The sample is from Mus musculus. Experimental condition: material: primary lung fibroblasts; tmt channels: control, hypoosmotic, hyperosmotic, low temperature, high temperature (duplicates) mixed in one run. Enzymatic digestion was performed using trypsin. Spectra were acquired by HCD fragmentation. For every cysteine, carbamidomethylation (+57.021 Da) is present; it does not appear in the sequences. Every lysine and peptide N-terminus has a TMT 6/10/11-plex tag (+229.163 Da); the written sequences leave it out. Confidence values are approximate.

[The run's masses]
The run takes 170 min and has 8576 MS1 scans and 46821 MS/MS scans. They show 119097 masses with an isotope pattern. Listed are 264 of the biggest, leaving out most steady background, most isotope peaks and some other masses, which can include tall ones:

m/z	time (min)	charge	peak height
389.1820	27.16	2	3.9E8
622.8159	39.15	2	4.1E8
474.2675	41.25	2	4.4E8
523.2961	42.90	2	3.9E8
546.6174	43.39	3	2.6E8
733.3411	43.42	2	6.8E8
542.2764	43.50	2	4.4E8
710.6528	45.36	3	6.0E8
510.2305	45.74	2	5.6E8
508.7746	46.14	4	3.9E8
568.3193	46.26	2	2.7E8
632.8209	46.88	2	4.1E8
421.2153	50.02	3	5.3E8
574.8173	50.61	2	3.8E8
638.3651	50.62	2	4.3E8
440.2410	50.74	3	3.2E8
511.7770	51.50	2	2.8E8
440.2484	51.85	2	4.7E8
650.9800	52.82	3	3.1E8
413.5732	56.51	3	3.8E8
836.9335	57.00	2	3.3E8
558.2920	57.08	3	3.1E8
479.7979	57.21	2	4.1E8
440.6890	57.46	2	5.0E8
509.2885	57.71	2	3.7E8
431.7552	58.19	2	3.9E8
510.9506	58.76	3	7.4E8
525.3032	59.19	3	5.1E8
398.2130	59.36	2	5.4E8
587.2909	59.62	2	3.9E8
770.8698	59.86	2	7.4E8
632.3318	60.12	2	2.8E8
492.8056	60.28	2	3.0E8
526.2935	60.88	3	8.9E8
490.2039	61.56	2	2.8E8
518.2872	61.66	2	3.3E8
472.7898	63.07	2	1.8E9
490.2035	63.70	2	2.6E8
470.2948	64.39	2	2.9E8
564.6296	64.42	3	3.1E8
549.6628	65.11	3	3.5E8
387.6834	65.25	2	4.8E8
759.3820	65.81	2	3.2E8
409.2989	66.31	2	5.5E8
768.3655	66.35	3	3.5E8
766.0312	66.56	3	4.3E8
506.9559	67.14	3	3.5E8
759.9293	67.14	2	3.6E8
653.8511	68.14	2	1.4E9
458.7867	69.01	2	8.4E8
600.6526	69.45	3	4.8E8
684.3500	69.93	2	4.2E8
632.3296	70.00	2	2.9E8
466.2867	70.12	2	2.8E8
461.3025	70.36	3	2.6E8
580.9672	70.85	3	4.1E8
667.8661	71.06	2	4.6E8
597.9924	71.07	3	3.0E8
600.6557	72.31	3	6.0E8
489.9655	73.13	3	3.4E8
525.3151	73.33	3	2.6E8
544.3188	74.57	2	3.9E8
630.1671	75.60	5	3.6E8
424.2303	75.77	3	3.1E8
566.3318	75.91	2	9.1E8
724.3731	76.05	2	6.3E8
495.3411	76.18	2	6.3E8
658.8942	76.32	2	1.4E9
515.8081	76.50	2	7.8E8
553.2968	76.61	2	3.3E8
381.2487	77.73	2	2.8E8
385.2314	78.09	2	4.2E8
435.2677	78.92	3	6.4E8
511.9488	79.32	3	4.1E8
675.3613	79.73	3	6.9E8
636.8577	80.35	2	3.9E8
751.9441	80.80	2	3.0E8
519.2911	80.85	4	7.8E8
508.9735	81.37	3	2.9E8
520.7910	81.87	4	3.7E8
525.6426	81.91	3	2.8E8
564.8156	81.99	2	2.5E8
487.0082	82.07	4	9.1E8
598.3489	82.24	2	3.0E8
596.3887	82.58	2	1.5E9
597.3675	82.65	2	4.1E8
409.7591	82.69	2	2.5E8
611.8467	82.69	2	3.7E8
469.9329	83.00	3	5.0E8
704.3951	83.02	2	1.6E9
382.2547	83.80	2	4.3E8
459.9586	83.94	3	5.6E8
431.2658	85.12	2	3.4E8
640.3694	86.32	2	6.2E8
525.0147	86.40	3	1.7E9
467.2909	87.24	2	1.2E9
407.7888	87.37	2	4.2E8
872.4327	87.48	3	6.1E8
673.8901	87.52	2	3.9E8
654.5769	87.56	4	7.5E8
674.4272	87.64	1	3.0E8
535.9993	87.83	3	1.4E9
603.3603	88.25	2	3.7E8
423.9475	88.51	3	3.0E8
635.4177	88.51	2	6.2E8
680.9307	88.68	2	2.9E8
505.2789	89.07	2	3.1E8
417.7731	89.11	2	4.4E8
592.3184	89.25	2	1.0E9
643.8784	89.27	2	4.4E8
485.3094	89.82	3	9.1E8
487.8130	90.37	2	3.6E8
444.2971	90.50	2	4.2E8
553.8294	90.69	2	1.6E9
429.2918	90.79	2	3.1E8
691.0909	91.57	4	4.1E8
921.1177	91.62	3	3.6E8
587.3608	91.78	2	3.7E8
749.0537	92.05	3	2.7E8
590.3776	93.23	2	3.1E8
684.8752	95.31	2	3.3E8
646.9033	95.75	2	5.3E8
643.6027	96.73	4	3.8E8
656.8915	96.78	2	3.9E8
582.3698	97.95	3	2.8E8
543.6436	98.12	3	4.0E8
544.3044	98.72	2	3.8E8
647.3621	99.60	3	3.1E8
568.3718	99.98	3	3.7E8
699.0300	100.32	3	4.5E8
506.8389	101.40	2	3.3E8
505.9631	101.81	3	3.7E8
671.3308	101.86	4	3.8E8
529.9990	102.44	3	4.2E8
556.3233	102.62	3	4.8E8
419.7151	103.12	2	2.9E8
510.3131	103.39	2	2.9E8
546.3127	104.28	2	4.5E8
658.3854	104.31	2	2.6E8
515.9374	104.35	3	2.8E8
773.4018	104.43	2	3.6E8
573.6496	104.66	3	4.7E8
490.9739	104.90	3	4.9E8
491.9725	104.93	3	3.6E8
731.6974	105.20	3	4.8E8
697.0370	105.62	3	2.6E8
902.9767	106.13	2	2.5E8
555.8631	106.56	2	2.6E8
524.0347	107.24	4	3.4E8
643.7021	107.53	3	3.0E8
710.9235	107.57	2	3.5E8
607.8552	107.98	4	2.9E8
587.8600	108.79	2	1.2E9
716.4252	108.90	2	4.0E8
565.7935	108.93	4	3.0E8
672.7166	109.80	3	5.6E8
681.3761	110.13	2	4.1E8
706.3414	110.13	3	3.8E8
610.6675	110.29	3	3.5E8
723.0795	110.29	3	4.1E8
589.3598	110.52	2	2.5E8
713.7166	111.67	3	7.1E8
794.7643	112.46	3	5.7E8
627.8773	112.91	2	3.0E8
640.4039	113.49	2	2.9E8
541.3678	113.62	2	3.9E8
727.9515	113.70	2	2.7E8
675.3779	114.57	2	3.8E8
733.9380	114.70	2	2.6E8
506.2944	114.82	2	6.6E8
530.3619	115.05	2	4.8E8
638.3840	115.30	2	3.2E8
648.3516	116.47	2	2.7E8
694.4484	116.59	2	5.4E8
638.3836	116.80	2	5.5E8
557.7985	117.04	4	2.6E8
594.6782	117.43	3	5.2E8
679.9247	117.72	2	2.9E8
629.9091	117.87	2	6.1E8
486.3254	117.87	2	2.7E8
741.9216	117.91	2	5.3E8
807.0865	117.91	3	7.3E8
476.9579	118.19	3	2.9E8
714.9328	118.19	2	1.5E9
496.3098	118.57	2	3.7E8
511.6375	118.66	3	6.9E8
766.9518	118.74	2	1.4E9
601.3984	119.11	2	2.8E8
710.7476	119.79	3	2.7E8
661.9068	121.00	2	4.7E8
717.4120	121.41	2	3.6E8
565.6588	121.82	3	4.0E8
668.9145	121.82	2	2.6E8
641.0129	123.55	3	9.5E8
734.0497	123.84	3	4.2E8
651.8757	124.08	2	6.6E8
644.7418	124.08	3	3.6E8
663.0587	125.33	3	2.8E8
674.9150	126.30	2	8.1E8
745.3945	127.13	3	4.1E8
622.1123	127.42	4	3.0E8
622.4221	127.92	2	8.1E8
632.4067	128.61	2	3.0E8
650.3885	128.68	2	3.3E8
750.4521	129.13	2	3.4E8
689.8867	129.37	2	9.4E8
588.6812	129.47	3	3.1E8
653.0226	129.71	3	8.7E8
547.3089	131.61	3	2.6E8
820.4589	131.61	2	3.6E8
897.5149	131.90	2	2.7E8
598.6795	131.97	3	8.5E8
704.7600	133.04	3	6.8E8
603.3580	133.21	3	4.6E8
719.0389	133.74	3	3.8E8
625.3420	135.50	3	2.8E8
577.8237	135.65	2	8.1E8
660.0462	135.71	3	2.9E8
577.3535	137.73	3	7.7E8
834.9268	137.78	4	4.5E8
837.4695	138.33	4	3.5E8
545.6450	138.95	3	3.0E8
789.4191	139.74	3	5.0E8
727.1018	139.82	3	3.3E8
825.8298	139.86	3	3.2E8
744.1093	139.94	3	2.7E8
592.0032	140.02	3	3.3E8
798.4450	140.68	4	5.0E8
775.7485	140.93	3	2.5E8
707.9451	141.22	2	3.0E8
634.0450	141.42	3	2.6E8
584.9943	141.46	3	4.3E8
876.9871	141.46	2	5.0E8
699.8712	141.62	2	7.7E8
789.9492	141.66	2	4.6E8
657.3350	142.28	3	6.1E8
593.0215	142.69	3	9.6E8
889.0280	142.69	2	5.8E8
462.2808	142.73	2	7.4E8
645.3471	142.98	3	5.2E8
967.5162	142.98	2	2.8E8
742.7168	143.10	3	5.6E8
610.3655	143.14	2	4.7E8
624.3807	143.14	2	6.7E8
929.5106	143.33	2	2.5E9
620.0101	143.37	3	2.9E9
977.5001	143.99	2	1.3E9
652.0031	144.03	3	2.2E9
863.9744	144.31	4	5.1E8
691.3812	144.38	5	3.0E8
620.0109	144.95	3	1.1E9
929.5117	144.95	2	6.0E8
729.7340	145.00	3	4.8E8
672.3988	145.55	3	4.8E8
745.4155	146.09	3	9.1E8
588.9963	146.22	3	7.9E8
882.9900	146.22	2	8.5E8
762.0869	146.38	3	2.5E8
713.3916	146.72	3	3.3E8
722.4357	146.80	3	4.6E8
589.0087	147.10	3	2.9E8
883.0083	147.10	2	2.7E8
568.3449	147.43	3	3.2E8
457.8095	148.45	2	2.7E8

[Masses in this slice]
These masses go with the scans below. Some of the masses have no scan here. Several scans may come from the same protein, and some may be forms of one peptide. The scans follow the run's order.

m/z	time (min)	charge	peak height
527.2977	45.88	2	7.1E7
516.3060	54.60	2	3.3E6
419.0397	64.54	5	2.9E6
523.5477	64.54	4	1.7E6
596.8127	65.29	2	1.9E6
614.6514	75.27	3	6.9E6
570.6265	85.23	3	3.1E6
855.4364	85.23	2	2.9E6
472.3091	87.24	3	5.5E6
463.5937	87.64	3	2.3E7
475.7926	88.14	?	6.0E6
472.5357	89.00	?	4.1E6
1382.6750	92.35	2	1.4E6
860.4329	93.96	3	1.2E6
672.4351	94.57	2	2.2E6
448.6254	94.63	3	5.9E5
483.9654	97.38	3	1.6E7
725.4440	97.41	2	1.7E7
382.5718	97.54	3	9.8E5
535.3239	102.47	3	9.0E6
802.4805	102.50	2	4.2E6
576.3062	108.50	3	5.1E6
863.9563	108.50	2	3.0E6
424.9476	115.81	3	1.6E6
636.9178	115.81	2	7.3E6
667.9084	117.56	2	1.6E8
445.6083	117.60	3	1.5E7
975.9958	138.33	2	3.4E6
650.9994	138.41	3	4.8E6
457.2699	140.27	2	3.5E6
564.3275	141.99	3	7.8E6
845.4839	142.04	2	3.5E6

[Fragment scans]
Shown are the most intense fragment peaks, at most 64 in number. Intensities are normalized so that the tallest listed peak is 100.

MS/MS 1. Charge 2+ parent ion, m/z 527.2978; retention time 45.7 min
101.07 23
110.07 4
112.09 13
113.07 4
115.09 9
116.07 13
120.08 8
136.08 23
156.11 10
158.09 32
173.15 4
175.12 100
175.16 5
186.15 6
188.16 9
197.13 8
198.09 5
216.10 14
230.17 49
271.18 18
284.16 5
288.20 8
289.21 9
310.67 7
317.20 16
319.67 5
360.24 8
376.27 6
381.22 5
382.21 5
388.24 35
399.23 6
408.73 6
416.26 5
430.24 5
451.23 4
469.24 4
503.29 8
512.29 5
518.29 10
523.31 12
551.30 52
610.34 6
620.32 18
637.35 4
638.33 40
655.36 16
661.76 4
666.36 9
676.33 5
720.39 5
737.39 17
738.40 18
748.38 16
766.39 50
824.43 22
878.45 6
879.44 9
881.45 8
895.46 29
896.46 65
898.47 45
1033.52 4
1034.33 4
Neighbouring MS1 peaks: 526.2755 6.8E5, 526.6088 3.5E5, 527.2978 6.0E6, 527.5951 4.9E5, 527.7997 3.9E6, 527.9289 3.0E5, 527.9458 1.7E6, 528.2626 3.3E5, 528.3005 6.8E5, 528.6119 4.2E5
Likeliest peptide: SAYSQIR [high]
From: Alpha-aminoadipic semialdehyde dehydrogenase (Aldh7a1, Q9DBF1)
Interpreted peaks:
ion	m/z
y1	175.12
y2	288.20
y3	416.26
y4	503.29
y5	666.36
y6	737.39
b1	317.20
b2	388.24
b3	551.30
b4	638.33
b5	766.39
y1-NH3	158.09
y2-NH3	271.18
y3-NH3	399.23
b4-H2O	620.32
b5-H2O	748.38
a1	289.21
a2	360.24
a3	523.31
a4	610.34
a5	738.40
precursor-H2O++	518.29
SQ-H2O internal	198.09
SQ internal	216.10
Imm-Q	101.07
Imm-R-NH3	112.09
Imm-Y	136.08
cleaved tag	230.17

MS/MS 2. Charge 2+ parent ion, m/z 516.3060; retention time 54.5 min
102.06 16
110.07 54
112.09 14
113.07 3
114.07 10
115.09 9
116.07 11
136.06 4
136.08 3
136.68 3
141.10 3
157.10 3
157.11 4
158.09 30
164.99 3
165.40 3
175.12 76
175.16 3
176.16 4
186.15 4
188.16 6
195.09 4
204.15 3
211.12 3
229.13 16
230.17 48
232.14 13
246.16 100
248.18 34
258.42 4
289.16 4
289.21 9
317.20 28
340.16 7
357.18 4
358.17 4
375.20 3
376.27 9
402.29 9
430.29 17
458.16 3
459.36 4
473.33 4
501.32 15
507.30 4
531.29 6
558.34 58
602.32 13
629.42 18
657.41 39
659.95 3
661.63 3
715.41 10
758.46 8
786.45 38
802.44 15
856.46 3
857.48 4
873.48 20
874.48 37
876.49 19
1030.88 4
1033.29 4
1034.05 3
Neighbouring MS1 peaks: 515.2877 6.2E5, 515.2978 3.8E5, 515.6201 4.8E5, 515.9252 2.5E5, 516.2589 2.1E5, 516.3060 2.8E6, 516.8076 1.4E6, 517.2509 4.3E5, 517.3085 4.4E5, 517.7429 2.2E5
Likeliest peptide: SIAGVEAR [high]
From: F-box and WD-40 domain protein 17 (Fbxw17, Q8CFE8)
Interpreted peaks:
ion	m/z
y1	175.12
y2	246.16
y3	375.20
y5	531.29
y6	602.32
y7	715.41
b1	317.20
b2	430.29
b3	501.32
b4	558.34
b5	657.41
b6	786.45
y1-H2O	157.11
y1-NH3	158.09
y2-NH3	229.13
y3-NH3	358.17
a1	289.21
a2	402.29
a3	473.33
a5	629.42
a6	758.46
precursor-H2O++	507.30
GV internal	157.10
AGVE internal	357.18
Imm-E	102.06
Imm-R-NH3	112.09
cleaved tag	230.17

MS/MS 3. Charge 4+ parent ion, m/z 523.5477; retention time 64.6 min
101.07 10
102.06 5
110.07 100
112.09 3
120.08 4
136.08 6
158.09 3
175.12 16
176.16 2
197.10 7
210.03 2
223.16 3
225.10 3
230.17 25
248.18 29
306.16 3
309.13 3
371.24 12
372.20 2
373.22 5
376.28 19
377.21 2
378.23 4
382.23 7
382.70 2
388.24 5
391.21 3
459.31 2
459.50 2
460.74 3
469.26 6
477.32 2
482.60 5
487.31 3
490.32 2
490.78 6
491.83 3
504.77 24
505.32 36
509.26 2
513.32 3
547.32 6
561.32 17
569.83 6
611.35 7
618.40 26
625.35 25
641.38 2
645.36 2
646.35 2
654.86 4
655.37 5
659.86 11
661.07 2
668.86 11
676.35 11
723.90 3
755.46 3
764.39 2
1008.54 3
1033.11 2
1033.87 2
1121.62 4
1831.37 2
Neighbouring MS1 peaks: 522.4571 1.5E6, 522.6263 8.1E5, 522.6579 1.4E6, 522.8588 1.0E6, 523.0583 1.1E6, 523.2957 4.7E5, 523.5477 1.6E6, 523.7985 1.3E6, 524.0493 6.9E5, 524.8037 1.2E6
Likeliest peptide: HREEVGALQSHIEK [high]
From: GRIP and coiled-coil domain-containing protein 1 (Gcc1, Q9D4H2)
Interpreted peaks:
ion	m/z
y1	376.28
y2	505.32
y3	618.40
y4	755.46
y4++	378.23
b4++	391.21
b6++	469.26
b7	1008.54
b7++	504.77
b8	1121.62
b8++	561.32
b9++	625.35
b10++	668.86
y2-H2O	487.31
b4-NH3	764.39
b4-NH3++	382.70
b6-NH3++	460.74
b10-H2O++	659.86
SH-CO internal	197.10
SH internal	225.10
Imm-Q	101.07
Imm-E	102.06
Imm-H	110.07
Imm-R-NH3	112.09
cleaved tag	230.17

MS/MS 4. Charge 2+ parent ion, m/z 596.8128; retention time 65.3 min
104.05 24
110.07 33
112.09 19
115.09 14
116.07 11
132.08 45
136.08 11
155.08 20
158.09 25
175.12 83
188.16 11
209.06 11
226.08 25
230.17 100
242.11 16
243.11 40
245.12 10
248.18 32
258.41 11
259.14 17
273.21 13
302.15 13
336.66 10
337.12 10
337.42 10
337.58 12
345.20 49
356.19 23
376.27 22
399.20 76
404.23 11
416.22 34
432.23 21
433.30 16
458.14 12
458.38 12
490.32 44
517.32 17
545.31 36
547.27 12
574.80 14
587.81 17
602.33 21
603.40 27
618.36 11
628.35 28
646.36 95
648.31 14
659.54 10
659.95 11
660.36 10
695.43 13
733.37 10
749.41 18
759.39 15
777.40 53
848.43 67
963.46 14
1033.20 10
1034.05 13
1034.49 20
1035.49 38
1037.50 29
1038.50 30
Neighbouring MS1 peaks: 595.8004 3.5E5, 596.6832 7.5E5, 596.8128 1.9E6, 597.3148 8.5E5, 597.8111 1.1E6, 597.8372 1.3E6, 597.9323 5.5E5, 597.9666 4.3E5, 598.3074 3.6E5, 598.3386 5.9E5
Likeliest peptide: DSLTMPGSR [high]
From: Serine/threonine-protein kinase MARK2 (Mark2, Q05512)
Interpreted peaks:
ion	m/z
y1	175.12
y4	416.22
y5	547.27
y6	648.31
y8	848.43
b1	345.20
b2	432.23
b3	545.31
b4	646.36
b5	777.40
y1-NH3	158.09
y2-NH3	245.12
y3-NH3	302.15
y4-NH3	399.20
b4-H2O	628.35
b5-H2O	759.39
a2	404.23
a3	517.32
a4	618.36
a5	749.41
precursor-H2O++	587.81
PG internal	155.08
PGS internal	242.11
Imm-M	104.05
Imm-R-NH3	112.09
cleaved tag	230.17

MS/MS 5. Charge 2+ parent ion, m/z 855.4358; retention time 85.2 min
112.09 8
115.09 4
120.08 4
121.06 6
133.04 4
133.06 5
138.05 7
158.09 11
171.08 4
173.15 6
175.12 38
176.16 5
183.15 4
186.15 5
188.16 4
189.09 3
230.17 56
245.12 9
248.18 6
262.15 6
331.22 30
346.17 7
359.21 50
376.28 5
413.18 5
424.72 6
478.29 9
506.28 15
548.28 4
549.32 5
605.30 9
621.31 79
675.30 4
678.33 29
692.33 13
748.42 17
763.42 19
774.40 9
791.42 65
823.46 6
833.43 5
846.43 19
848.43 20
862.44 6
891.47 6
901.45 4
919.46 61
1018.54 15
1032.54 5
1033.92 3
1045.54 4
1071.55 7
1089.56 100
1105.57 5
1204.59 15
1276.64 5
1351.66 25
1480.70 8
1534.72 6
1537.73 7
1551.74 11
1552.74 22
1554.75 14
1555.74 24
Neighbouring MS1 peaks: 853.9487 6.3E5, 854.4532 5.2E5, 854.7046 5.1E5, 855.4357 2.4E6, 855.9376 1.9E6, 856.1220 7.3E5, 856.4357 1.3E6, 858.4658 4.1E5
Likeliest peptide: EFDGIGAVSGGGATSR [high]
From: Galactocerebrosidase (Galc, P54818)
Interpreted peaks:
ion	m/z
y1	175.12
y2	262.15
y6	548.28
y7	605.30
y8	692.33
y10	862.44
y12	1032.54
y13	1089.56
y14	1204.59
y15	1351.66
b1	359.21
b2	506.28
b3	621.31
b4	678.33
b5	791.42
b6	848.43
b7	919.46
b8	1018.54
b9	1105.57
b12	1276.64
y1-NH3	158.09
y2-NH3	245.12
y3-NH3	346.17
y8-NH3	675.30
y13-H2O	1071.55
b7-H2O	901.45
a1	331.22
a2	478.29
a5	763.42
a7	891.47
precursor-H2O++	846.43
TS-H2O internal	171.08
TS internal	189.09
Imm-R-NH3	112.09
Imm-F	120.08
cleaved tag	230.17

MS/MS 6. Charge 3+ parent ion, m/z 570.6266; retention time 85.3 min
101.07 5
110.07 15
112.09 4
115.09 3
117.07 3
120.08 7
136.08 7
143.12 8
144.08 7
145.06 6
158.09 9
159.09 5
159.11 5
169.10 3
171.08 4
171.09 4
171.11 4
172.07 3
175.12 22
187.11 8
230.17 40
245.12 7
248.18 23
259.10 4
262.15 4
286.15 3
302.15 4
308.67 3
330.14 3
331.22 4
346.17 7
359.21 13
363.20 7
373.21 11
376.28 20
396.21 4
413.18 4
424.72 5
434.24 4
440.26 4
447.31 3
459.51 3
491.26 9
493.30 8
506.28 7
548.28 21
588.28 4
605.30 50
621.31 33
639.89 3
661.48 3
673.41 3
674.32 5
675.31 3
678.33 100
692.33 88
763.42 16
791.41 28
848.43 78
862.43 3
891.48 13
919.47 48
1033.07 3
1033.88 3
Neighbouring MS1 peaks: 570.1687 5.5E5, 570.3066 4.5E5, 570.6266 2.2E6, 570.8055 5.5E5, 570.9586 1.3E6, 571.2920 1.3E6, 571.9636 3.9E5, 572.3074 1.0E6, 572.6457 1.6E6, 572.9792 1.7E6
Same neutral mass as scan 5, in a different charge state and at about the same time. Recurring here: scan 5's b6, b7, y1, y2, y6, y7, y8 and y10.
Likeliest peptide: EFDGIGAVSGGGATSR [high]
From: Galactocerebrosidase (Galc, P54818)
Interpreted peaks:
ion	m/z
y1	175.12
y2	262.15
y3	363.20
y4	434.24
y5	491.26
y6	548.28
y7	605.30
y8	692.33
y10	862.43
b1	359.21
b2	506.28
b3	621.31
b4	678.33
b5	791.41
b6	848.43
b7	919.47
y1-NH3	158.09
y2-NH3	245.12
y3-NH3	346.17
y7-NH3	588.28
y8-H2O	674.32
y8-NH3	675.31
a1	331.22
a5	763.42
a7	891.48
SG-CO internal	117.07
GI-CO internal	143.12
SG internal	145.06
VS-CO internal	159.11
VS-H2O internal	169.10
GI internal	171.11
GGG internal	172.07
VS internal	187.11
SGGG internal	259.10
Imm-R-NH3	112.09
Imm-F	120.08
cleaved tag	230.17

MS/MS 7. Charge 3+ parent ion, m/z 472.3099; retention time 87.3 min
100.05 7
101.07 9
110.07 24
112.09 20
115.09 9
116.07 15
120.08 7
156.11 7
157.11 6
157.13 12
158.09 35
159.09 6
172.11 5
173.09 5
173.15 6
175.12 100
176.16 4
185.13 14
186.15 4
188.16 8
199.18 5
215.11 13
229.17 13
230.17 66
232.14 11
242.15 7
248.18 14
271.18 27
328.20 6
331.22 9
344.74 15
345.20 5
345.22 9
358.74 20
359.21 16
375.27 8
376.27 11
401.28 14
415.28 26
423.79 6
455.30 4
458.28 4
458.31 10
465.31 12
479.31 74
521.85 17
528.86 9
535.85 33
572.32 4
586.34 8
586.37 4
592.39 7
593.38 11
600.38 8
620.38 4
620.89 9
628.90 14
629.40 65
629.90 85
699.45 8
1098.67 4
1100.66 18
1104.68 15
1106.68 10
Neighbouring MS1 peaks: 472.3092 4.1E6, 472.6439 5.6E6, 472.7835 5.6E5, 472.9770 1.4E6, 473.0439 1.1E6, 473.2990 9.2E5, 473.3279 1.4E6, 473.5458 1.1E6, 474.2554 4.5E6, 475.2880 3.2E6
Likeliest peptide: EKIQLLGR [high]
From: Alpha-aminoadipic semialdehyde dehydrogenase (Aldh7a1, Q9DBF1)
Interpreted peaks:
ion	m/z
y1	175.12
y2	232.14
y3	345.22
y4	458.31
y5	586.37
y6	699.45
y7++	528.86
b1	359.21
b2++	358.74
b3++	415.28
b4++	479.31
b5++	535.85
b6++	592.39
y1-H2O	157.11
y1-NH3	158.09
y2-NH3	215.11
y3-NH3	328.20
a1	331.22
Imm-Q	101.07
Imm-R-NH3	112.09
cleaved tag	230.17

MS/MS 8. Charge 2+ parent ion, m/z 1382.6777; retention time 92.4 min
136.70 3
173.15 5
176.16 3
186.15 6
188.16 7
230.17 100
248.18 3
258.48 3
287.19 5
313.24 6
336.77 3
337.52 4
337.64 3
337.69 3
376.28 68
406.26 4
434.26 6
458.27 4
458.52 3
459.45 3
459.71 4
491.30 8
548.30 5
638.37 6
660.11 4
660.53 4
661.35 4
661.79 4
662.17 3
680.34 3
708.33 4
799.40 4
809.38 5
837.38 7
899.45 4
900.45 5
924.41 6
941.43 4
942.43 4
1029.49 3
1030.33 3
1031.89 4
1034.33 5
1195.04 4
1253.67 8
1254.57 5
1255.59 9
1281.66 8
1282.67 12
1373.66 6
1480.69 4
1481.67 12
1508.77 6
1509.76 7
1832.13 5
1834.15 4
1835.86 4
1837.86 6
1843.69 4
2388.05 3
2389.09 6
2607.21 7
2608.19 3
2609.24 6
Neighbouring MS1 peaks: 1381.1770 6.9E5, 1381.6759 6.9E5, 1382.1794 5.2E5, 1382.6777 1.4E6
Likeliest peptide: no confident match

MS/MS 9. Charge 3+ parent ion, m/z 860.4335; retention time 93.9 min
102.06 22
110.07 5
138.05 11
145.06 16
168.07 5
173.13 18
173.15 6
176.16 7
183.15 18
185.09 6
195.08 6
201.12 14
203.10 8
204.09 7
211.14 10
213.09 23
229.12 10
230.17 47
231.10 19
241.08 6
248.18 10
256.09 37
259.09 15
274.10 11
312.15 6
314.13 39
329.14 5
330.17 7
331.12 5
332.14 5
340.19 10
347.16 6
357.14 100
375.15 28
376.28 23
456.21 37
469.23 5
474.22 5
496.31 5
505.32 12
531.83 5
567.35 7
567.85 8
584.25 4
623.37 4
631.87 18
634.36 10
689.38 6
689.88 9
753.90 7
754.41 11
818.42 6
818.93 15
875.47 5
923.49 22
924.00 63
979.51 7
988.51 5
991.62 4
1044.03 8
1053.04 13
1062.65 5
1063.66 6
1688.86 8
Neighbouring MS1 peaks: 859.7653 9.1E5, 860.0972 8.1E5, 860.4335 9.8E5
Likeliest peptide: no peptide assigned

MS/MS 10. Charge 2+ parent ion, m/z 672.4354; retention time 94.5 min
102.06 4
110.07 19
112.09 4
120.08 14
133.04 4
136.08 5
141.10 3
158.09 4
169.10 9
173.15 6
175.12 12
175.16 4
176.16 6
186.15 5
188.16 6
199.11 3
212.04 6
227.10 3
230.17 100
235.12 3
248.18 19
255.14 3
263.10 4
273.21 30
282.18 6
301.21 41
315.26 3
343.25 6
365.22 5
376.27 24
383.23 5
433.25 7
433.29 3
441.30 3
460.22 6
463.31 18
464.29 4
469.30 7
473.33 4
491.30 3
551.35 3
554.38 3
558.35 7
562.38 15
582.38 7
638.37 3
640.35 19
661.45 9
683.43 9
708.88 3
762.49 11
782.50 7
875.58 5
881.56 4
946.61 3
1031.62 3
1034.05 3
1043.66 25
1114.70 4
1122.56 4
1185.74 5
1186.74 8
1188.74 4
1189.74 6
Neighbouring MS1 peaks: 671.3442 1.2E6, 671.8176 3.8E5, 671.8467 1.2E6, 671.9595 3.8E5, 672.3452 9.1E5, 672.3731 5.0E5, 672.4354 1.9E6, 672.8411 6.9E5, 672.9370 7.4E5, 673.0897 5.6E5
Likeliest peptide: APALTVVSK [high]
From: Unconventional myosin-XIX (Myo19, Q5SV80)
Interpreted peaks:
ion	m/z
y1	376.27
y2	463.31
y3	562.38
y4	661.45
y5	762.49
y6	875.58
y7	946.61
y8	1043.66
b1	301.21
b3	469.30
b4	582.38
b5	683.43
b6	782.50
b7	881.56
a1	273.21
a3	441.30
a4	554.38
PAL internal	282.18
PALT internal	383.23
cleaved tag	230.17

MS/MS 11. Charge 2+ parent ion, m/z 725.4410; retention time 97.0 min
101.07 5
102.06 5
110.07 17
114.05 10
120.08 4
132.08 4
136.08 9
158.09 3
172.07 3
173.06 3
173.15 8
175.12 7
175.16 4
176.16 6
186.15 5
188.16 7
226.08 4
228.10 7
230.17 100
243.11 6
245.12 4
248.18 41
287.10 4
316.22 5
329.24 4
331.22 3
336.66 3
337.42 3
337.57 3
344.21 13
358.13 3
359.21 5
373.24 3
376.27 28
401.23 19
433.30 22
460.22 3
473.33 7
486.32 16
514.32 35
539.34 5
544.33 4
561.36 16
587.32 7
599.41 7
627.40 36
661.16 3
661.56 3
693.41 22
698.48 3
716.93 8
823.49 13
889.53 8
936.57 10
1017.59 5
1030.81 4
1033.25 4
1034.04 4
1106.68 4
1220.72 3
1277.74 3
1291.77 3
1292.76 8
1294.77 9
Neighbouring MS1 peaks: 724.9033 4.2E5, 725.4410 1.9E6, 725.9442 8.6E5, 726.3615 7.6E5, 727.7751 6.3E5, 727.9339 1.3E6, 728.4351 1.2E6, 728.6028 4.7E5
Likeliest peptide: NGLLVYQGK [high]
From: NADH-cytochrome b5 reductase 3 (Cyb5r3, Q9DCN2)
Interpreted peaks:
ion	m/z
y1	376.27
y2	433.30
y3	561.36
y5	823.49
y6	936.57
y8	1106.68
b1	344.21
b2	401.23
b3	514.32
b4	627.40
b6	889.53
b7	1017.59
y3-NH3	544.33
a1	316.22
a2	373.24
a3	486.32
a4	599.41
precursor-NH3++	716.93
Imm-Q	101.07
Imm-Y	136.08
cleaved tag	230.17

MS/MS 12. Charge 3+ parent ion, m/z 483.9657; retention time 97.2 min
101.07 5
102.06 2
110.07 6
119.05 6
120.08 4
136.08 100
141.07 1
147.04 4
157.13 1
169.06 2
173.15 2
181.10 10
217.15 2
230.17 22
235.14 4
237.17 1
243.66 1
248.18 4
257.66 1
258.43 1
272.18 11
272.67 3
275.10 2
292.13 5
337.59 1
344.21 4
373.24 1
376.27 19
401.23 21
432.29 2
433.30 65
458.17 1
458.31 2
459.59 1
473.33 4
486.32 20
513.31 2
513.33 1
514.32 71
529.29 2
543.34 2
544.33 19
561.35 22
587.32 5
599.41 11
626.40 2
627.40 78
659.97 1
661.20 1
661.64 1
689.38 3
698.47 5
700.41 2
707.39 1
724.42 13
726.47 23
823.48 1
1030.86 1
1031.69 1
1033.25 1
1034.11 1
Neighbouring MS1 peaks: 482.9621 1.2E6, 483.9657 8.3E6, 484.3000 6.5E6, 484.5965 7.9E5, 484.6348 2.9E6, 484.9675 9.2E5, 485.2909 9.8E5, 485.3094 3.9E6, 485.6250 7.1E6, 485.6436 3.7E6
The same neutral mass as scan 11, at another charge and at about the same time. The peaks in common include that scan's b1, b2, b3, b4, y1, y2, y3 and y5.
Likeliest peptide: NGLLVYQGK [high]
From: NADH-cytochrome b5 reductase 3 (Cyb5r3, Q9DCN2)
Interpreted peaks:
ion	m/z
y1	376.27
y2	433.30
y2++	217.15
y3	561.35
y4	724.42
y5	823.48
b1	344.21
b2	401.23
b3	514.32
b4	627.40
b5	726.47
y3-H2O	543.34
y3-NH3	544.33
y3-NH3++	272.67
y4-NH3	707.39
a2	373.24
a3	486.32
a4	599.41
a5	698.47
YQ internal	292.13
Imm-Q	101.07
Imm-Y	136.08
cleaved tag	230.17

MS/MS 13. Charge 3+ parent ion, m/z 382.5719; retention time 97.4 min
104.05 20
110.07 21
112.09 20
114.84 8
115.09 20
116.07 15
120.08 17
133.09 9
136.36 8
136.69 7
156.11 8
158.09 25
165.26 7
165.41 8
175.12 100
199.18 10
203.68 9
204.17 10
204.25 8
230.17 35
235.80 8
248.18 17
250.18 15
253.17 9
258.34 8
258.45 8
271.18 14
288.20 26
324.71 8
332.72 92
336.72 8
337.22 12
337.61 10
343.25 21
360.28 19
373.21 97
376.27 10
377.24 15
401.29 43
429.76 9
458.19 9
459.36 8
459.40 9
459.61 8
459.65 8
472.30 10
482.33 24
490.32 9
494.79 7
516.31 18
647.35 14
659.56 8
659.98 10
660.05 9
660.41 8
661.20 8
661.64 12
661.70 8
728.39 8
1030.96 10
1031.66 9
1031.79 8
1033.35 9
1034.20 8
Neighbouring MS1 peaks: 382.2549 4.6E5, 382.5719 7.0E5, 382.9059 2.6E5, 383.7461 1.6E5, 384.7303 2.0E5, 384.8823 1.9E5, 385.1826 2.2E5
Likeliest peptide: LRMDLIR [high]
From: Serine/threonine-protein kinase TAO3 (Taok3, Q8BYC6)
Interpreted peaks:
ion	m/z
y1	175.12
y2	288.20
y3	401.29
y4	516.31
y5	647.35
b1	343.25
b2++	250.18
b4++	373.21
b5++	429.76
y1-NH3	158.09
y2-NH3	271.18
b2-NH3	482.33
b4-NH3	728.39
Imm-M	104.05
Imm-R-NH3	112.09
cleaved tag	230.17

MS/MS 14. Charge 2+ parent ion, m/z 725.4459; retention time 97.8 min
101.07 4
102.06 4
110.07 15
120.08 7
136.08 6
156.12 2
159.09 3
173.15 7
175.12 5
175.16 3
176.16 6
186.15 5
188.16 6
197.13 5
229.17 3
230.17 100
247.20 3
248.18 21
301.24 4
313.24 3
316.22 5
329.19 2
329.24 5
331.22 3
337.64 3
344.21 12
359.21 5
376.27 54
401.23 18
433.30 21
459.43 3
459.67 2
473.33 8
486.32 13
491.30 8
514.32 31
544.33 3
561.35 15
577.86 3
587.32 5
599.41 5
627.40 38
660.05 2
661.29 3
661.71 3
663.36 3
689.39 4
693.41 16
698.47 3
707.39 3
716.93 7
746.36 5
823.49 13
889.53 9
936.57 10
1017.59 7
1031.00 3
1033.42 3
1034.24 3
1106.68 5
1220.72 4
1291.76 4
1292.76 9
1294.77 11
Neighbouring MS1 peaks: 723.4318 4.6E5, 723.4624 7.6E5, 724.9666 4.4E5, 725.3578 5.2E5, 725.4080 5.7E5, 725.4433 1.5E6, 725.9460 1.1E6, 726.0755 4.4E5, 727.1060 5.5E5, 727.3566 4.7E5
Same neutral mass as scan 12, in a different charge state. Shared peaks include scan 12's b1, b2, b3, b4, y1, y2, y3 and y5.
Likeliest peptide: NGLLVYQGK [high]
From: NADH-cytochrome b5 reductase 3 (Cyb5r3, Q9DCN2)
Interpreted peaks:
ion	m/z
y1	376.27
y2	433.30
y3	561.35
y5	823.49
y6	936.57
y8	1106.68
b1	344.21
b2	401.23
b3	514.32
b4	627.40
b6	889.53
b7	1017.59
y3-NH3	544.33
y4-NH3	707.39
a1	316.22
a3	486.32
a4	599.41
precursor-NH3++	716.93
Imm-Q	101.07
Imm-Y	136.08
cleaved tag	230.17

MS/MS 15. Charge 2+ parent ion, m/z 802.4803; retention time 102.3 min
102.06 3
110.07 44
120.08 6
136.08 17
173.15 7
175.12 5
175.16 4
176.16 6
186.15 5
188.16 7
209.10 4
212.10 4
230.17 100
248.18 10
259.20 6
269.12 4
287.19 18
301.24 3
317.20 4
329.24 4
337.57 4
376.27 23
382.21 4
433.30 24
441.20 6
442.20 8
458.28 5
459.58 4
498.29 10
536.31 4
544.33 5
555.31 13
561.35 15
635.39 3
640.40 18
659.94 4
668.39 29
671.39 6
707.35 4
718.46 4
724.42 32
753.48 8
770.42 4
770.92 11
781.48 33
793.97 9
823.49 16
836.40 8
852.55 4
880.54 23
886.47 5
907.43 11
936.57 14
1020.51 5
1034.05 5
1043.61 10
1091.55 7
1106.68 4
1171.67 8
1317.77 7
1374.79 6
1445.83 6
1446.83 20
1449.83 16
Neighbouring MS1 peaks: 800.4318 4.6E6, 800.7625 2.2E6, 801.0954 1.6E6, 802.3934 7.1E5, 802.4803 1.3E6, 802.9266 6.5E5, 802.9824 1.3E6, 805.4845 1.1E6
Compared with scan 14, this peptide measures about 154.07 Da heavier. Recurring here: that scan's y1, y2, y3, y5, y6 and y8. Shifted by that mass: scan 14's b1 to 498.29 (b3 here), b2 to 555.31 (b4 here), b3 to 668.39 (b5 here), b4 to 781.48 (b6 here), b6 to 1043.61 (b8 here).
Likeliest peptide: GPNGLLVYQGK [high]
From: NADH-cytochrome b5 reductase 3 (Cyb5r3, Q9DCN2)
Interpreted peaks:
ion	m/z
y1	376.27
y2	433.30
y3	561.35
y4	724.42
y5	823.49
y6	936.57
y8	1106.68
y10	1317.77
b1	287.19
b3	498.29
b4	555.31
b5	668.39
b6	781.48
b7	880.54
b8	1043.61
b9	1171.67
y3-NH3	544.33
a1	259.20
a5	640.40
a6	753.48
a7	852.55
precursor-NH3++	793.97
PN internal	212.10
PNG internal	269.12
PNGL internal	382.21
Imm-Y	136.08
cleaved tag	230.17

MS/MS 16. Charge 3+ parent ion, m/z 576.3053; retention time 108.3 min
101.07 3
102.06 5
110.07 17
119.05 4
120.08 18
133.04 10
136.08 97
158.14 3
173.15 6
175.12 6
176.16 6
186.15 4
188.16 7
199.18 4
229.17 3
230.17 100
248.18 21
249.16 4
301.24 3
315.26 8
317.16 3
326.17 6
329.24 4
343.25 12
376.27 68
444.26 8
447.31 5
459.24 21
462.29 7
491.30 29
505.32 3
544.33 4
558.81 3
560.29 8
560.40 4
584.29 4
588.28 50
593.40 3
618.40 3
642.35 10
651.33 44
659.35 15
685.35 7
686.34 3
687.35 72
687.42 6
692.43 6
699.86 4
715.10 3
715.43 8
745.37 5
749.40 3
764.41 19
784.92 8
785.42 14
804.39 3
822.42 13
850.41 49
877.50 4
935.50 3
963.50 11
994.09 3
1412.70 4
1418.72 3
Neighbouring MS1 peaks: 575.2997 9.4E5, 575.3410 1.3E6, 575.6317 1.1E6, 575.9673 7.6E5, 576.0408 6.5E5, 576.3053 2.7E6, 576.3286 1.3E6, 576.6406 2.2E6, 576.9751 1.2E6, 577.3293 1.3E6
Likeliest peptide: GGDEVYLLCDK [high]
From: Nuclear factor NF-kappa-B p100 subunit (Nfkb2, Q9WTK5)
Interpreted peaks:
ion	m/z
y1	376.27
y2	491.30
y3	651.33
y3++	326.17
y4	764.41
y5	877.50
b3	459.24
b4	588.28
b5	687.35
b6	850.41
b7	963.50
y3-H2O++	317.16
a4	560.29
a5	659.35
a6	822.42
a7	935.50
Imm-E	102.06
Imm-C(cam)	133.04
Imm-Y	136.08
cleaved tag	230.17

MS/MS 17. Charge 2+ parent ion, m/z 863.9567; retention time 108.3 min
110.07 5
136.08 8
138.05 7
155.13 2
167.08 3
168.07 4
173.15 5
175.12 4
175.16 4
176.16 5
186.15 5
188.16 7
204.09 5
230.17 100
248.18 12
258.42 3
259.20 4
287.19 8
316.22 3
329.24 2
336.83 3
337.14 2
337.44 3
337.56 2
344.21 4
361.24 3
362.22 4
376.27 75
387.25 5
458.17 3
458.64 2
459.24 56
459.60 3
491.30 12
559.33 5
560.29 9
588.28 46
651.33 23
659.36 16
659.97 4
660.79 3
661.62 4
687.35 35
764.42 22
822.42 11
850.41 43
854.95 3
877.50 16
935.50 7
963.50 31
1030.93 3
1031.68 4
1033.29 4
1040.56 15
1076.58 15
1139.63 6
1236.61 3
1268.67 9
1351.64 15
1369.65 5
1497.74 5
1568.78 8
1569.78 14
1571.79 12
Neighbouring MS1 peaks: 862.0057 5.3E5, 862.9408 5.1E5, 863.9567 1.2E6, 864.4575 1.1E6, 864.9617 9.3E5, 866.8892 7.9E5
Same neutral mass as scan 16, in a different charge state and at about the same time. Shared peaks include scan 16's b5, b6, b7, y1, y2, y3, y4 and y5.
Likeliest peptide: GGDEVYLLCDK [high]
From: Nuclear factor NF-kappa-B p100 subunit (Nfkb2, Q9WTK5)
Interpreted peaks:
ion	m/z
y1	376.27
y2	491.30
y3	651.33
y4	764.42
y5	877.50
y6	1040.56
y7	1139.63
y8	1268.67
b1	287.19
b2	344.21
b3	459.24
b4	588.28
b5	687.35
b6	850.41
b7	963.50
b8	1076.58
b9	1236.61
b10	1351.64
a1	259.20
a2	316.22
a4	560.29
a5	659.36
a6	822.42
a7	935.50
precursor-H2O++	854.95
Imm-Y	136.08
cleaved tag	230.17

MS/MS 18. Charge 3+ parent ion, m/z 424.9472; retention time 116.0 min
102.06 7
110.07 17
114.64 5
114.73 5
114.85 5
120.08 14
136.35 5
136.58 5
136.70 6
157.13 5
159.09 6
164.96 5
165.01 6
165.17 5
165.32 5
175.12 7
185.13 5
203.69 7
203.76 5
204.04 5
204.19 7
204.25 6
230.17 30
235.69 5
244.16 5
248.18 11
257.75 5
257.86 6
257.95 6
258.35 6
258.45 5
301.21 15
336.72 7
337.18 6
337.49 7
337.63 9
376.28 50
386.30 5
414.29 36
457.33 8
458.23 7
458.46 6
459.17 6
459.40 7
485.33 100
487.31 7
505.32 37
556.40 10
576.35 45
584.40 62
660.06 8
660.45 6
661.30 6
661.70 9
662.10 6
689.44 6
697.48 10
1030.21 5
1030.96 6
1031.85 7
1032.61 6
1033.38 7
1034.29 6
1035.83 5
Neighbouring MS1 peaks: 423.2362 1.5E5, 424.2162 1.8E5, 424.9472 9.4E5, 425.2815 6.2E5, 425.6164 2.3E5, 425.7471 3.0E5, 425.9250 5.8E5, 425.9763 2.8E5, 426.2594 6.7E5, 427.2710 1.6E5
Likeliest peptide: ALAVLAEK [high]
From: GRIP and coiled-coil domain-containing protein 1 (Gcc1, Q9D4H2)
Interpreted peaks:
ion	m/z
y1	376.28
y2	505.32
y3	576.35
y4	689.44
b1	301.21
b2	414.29
b3	485.33
b4	584.40
b5	697.48
y2-H2O	487.31
y2-H2O++	244.16
a2	386.30
a3	457.33
a4	556.40
LA-CO internal	157.13
LA internal	185.13
Imm-E	102.06
cleaved tag	230.17

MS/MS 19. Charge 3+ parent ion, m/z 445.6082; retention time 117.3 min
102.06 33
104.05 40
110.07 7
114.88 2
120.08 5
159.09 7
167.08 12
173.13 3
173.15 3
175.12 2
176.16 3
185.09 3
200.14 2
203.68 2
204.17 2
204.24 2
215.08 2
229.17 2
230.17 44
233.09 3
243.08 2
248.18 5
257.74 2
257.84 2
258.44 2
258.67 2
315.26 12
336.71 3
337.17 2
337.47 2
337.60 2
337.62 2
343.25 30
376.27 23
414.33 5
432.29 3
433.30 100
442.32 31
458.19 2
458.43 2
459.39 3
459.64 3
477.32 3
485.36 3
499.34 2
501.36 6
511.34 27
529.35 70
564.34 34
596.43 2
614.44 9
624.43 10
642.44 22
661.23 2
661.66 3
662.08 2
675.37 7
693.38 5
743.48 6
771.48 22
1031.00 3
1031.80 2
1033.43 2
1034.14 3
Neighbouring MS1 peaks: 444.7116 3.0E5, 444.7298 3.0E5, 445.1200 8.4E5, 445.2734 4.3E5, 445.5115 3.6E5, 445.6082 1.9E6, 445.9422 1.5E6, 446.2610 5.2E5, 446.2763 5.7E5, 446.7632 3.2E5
Likeliest peptide: LVSLEMGK [high]
From: Alpha-aminoadipic semialdehyde dehydrogenase (Aldh7a1, Q9DBF1)
Interpreted peaks:
ion	m/z
y1	376.27
y2	433.30
y3	564.34
y4	693.38
b1	343.25
b2	442.32
b3	529.35
b4	642.44
b5	771.48
y4-H2O	675.37
b3-H2O	511.34
b4-H2O	624.43
a1	315.26
a2	414.33
a3	501.36
a4	614.44
a5	743.48
Imm-E	102.06
Imm-M	104.05
cleaved tag	230.17

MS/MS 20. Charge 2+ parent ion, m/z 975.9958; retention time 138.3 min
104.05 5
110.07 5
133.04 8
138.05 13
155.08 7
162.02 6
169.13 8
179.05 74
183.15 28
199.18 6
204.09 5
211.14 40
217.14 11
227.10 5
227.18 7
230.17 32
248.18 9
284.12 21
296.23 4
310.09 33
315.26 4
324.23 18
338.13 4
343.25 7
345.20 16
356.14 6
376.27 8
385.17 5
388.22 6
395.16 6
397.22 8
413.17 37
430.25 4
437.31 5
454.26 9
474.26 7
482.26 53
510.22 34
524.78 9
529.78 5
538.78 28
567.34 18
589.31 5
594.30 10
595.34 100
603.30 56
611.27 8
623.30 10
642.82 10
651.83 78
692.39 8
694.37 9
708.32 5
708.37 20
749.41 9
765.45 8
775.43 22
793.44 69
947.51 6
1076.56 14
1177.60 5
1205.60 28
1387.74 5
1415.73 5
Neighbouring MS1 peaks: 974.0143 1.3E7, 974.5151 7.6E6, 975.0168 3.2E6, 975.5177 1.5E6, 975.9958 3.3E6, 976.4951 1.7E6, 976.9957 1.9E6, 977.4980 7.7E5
Likeliest peptide: DHLPTPGEEPLILMC [high]
From: NADH-cytochrome b5 reductase 3 (Cyb5r3, Q9DCN2)
Interpreted peaks:
ion	m/z
y1	179.05
y2	310.09
b1	345.20
b2	482.26
b3	595.34
b4	692.39
b5	793.44
b7	947.51
b7++	474.26
b8	1076.56
b8++	538.78
b9	1205.60
b9++	603.30
b10++	651.83
b11	1415.73
b11++	708.37
b5-H2O	775.43
b8-H2O++	529.78
b9-H2O++	594.30
b10-H2O++	642.82
a2	454.26
a3	567.34
a5	765.45
a9	1177.60
a11	1387.74
PG internal	155.08
LP-CO internal	183.15
LI-CO internal	199.18
LP internal	211.14
EP internal	227.10
LI internal	227.18
PGE internal	284.12
PLI internal	324.23
EEP-H2O internal	338.13
EEP internal	356.14
TPGE internal	385.17
PGEE internal	413.17
PLIL internal	437.31
PGEEP internal	510.22
PTPGEE internal	611.27
PGEEPL internal	623.30
Imm-M	104.05
Imm-H	110.07
Imm-C(cam)	133.04
cleaved tag	230.17

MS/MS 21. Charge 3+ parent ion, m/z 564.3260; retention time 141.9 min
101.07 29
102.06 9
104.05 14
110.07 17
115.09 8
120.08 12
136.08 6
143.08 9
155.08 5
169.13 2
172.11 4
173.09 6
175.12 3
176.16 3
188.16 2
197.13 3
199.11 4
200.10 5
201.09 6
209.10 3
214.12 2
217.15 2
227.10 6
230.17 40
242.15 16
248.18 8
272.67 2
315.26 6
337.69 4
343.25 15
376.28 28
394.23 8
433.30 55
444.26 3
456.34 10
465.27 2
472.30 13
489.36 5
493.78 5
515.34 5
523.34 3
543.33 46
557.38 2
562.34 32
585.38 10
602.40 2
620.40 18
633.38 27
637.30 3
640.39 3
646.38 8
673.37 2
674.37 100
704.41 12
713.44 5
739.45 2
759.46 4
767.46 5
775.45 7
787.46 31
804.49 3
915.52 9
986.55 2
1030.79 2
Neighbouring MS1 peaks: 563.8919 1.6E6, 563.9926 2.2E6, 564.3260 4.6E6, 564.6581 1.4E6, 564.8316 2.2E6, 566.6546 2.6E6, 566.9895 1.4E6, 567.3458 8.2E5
Likeliest peptide: LEAMLQAAAEGK picked at isotope +1 [high]
From: Protein bicaudal C homolog 1 (Bicc1, Q99MQ1)
Interpreted peaks:
ion	m/z
y1	376.28
y2	433.30
y2++	217.15
y3	562.34
y4	633.38
y5	704.41
y6	775.45
b1	343.25
b2	472.30
b3	543.33
b4	674.37
b5	787.46
b6	915.52
b7	986.55
y3-H2O++	272.67
a1	315.26
a3	515.34
a4	646.38
a5	759.46
AA-CO internal	115.09
AA internal	143.08
QA-CO internal	172.11
EA-CO internal	173.09
QA internal	200.10
EA internal	201.09
AAA internal	214.12
LQ internal	242.15
Imm-Q	101.07
Imm-E	102.06
Imm-M	104.05
cleaved tag	230.17

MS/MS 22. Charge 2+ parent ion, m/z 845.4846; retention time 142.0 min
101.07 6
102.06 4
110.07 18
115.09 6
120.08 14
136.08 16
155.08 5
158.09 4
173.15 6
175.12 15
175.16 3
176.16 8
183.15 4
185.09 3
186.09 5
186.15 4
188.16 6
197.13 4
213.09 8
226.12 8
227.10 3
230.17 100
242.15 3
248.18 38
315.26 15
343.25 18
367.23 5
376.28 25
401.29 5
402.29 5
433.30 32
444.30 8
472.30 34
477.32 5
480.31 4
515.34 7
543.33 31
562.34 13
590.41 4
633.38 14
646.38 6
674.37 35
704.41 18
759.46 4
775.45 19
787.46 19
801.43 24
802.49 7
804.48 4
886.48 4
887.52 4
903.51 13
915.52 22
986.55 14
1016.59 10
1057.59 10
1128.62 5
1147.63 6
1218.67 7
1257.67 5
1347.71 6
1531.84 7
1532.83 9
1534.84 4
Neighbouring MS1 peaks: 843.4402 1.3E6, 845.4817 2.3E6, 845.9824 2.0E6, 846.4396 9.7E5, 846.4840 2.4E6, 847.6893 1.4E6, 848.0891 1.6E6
Likeliest peptide: LEAMLQAAAEGK [high]
From: Protein bicaudal C homolog 1 (Bicc1, Q99MQ1)
Interpreted peaks:
ion	m/z
y1	376.28
y2	433.30
y3	562.34
y4	633.38
y5	704.41
y6	775.45
y7	903.51
y8	1016.59
y9	1147.63
y10	1218.67
y11	1347.71
b1	343.25
b2	472.30
b3	543.33
b4	674.37
b5	787.46
b6	915.52
b7	986.55
b8	1057.59
b9	1128.62
b10	1257.67
y7-NH3	886.48
a1	315.26
a2	444.30
a3	515.34
a4	646.38
a5	759.46
a6	887.52
LQ internal	242.15
Imm-Q	101.07
Imm-E	102.06
cleaved tag	230.17

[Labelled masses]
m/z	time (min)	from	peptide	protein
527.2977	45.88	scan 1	SAYSQIR	Aldh7a1
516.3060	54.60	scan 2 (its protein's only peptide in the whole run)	SIAGVEAR	Fbxw17 (rests on one peptide)
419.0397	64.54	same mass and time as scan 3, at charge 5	HREEVGALQSHIEK	Gcc1
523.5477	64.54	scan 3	HREEVGALQSHIEK	Gcc1
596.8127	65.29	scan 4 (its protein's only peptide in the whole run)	DSLTMPGSR	Mark2 (rests on one peptide)
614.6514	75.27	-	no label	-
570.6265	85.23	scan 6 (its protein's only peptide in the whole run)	EFDGIGAVSGGGATSR	Galc (rests on one peptide)
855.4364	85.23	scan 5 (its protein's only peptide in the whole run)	EFDGIGAVSGGGATSR	Galc (rests on one peptide)
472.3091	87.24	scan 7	EKIQLLGR	Aldh7a1
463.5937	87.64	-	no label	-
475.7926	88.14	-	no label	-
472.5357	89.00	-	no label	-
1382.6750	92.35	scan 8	no label	-
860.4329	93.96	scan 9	no label	-
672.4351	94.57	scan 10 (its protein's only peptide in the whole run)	APALTVVSK	Myo19 (rests on one peptide)
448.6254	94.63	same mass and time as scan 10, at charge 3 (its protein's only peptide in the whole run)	APALTVVSK	Myo19 (rests on one peptide)
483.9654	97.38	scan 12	NGLLVYQGK	Cyb5r3
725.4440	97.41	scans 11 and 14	NGLLVYQGK	Cyb5r3
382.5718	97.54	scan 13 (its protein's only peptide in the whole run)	LRMDLIR	Taok3 (rests on one peptide)
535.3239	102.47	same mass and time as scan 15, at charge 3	GPNGLLVYQGK	Cyb5r3
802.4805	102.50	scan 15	GPNGLLVYQGK	Cyb5r3
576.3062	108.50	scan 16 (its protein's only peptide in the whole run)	GGDEVYLLCDK	Nfkb2 (rests on one peptide)
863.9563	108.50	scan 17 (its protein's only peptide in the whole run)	GGDEVYLLCDK	Nfkb2 (rests on one peptide)
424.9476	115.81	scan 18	ALAVLAEK	Gcc1
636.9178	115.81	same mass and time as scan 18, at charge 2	ALAVLAEK	Gcc1
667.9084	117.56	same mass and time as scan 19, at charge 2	LVSLEMGK	Aldh7a1
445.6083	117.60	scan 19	LVSLEMGK	Aldh7a1
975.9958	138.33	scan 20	DHLPTPGEEPLILMC	Cyb5r3
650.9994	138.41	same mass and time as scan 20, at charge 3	DHLPTPGEEPLILMC	Cyb5r3
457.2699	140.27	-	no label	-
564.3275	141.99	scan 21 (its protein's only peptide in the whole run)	LEAMLQAAAEGK picked at isotope +1	Bicc1 (rests on one peptide)
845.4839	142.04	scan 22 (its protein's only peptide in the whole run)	LEAMLQAAAEGK	Bicc1 (rests on one peptide)

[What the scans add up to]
- Scans 1, 7 and 19: 3 peptides of Alpha-aminoadipic semialdehyde dehydrogenase (Aldh7a1, Q9DBF1). These scans cover residues 123-138 and 352-358 of its 539 residues.
- Scans 3 and 18: 2 peptides of GRIP and coiled-coil domain-containing protein 1 (Gcc1, Q9D4H2). These scans cover residues 592-599 and 698-711 of its 778 residues.
- Scans 11, 12, 14, 15 and 20: 3 peptides of NADH-cytochrome b5 reductase 3 (Cyb5r3, Q9DCN2). These scans cover residues 144-154 and 260-274 of its 301 residues.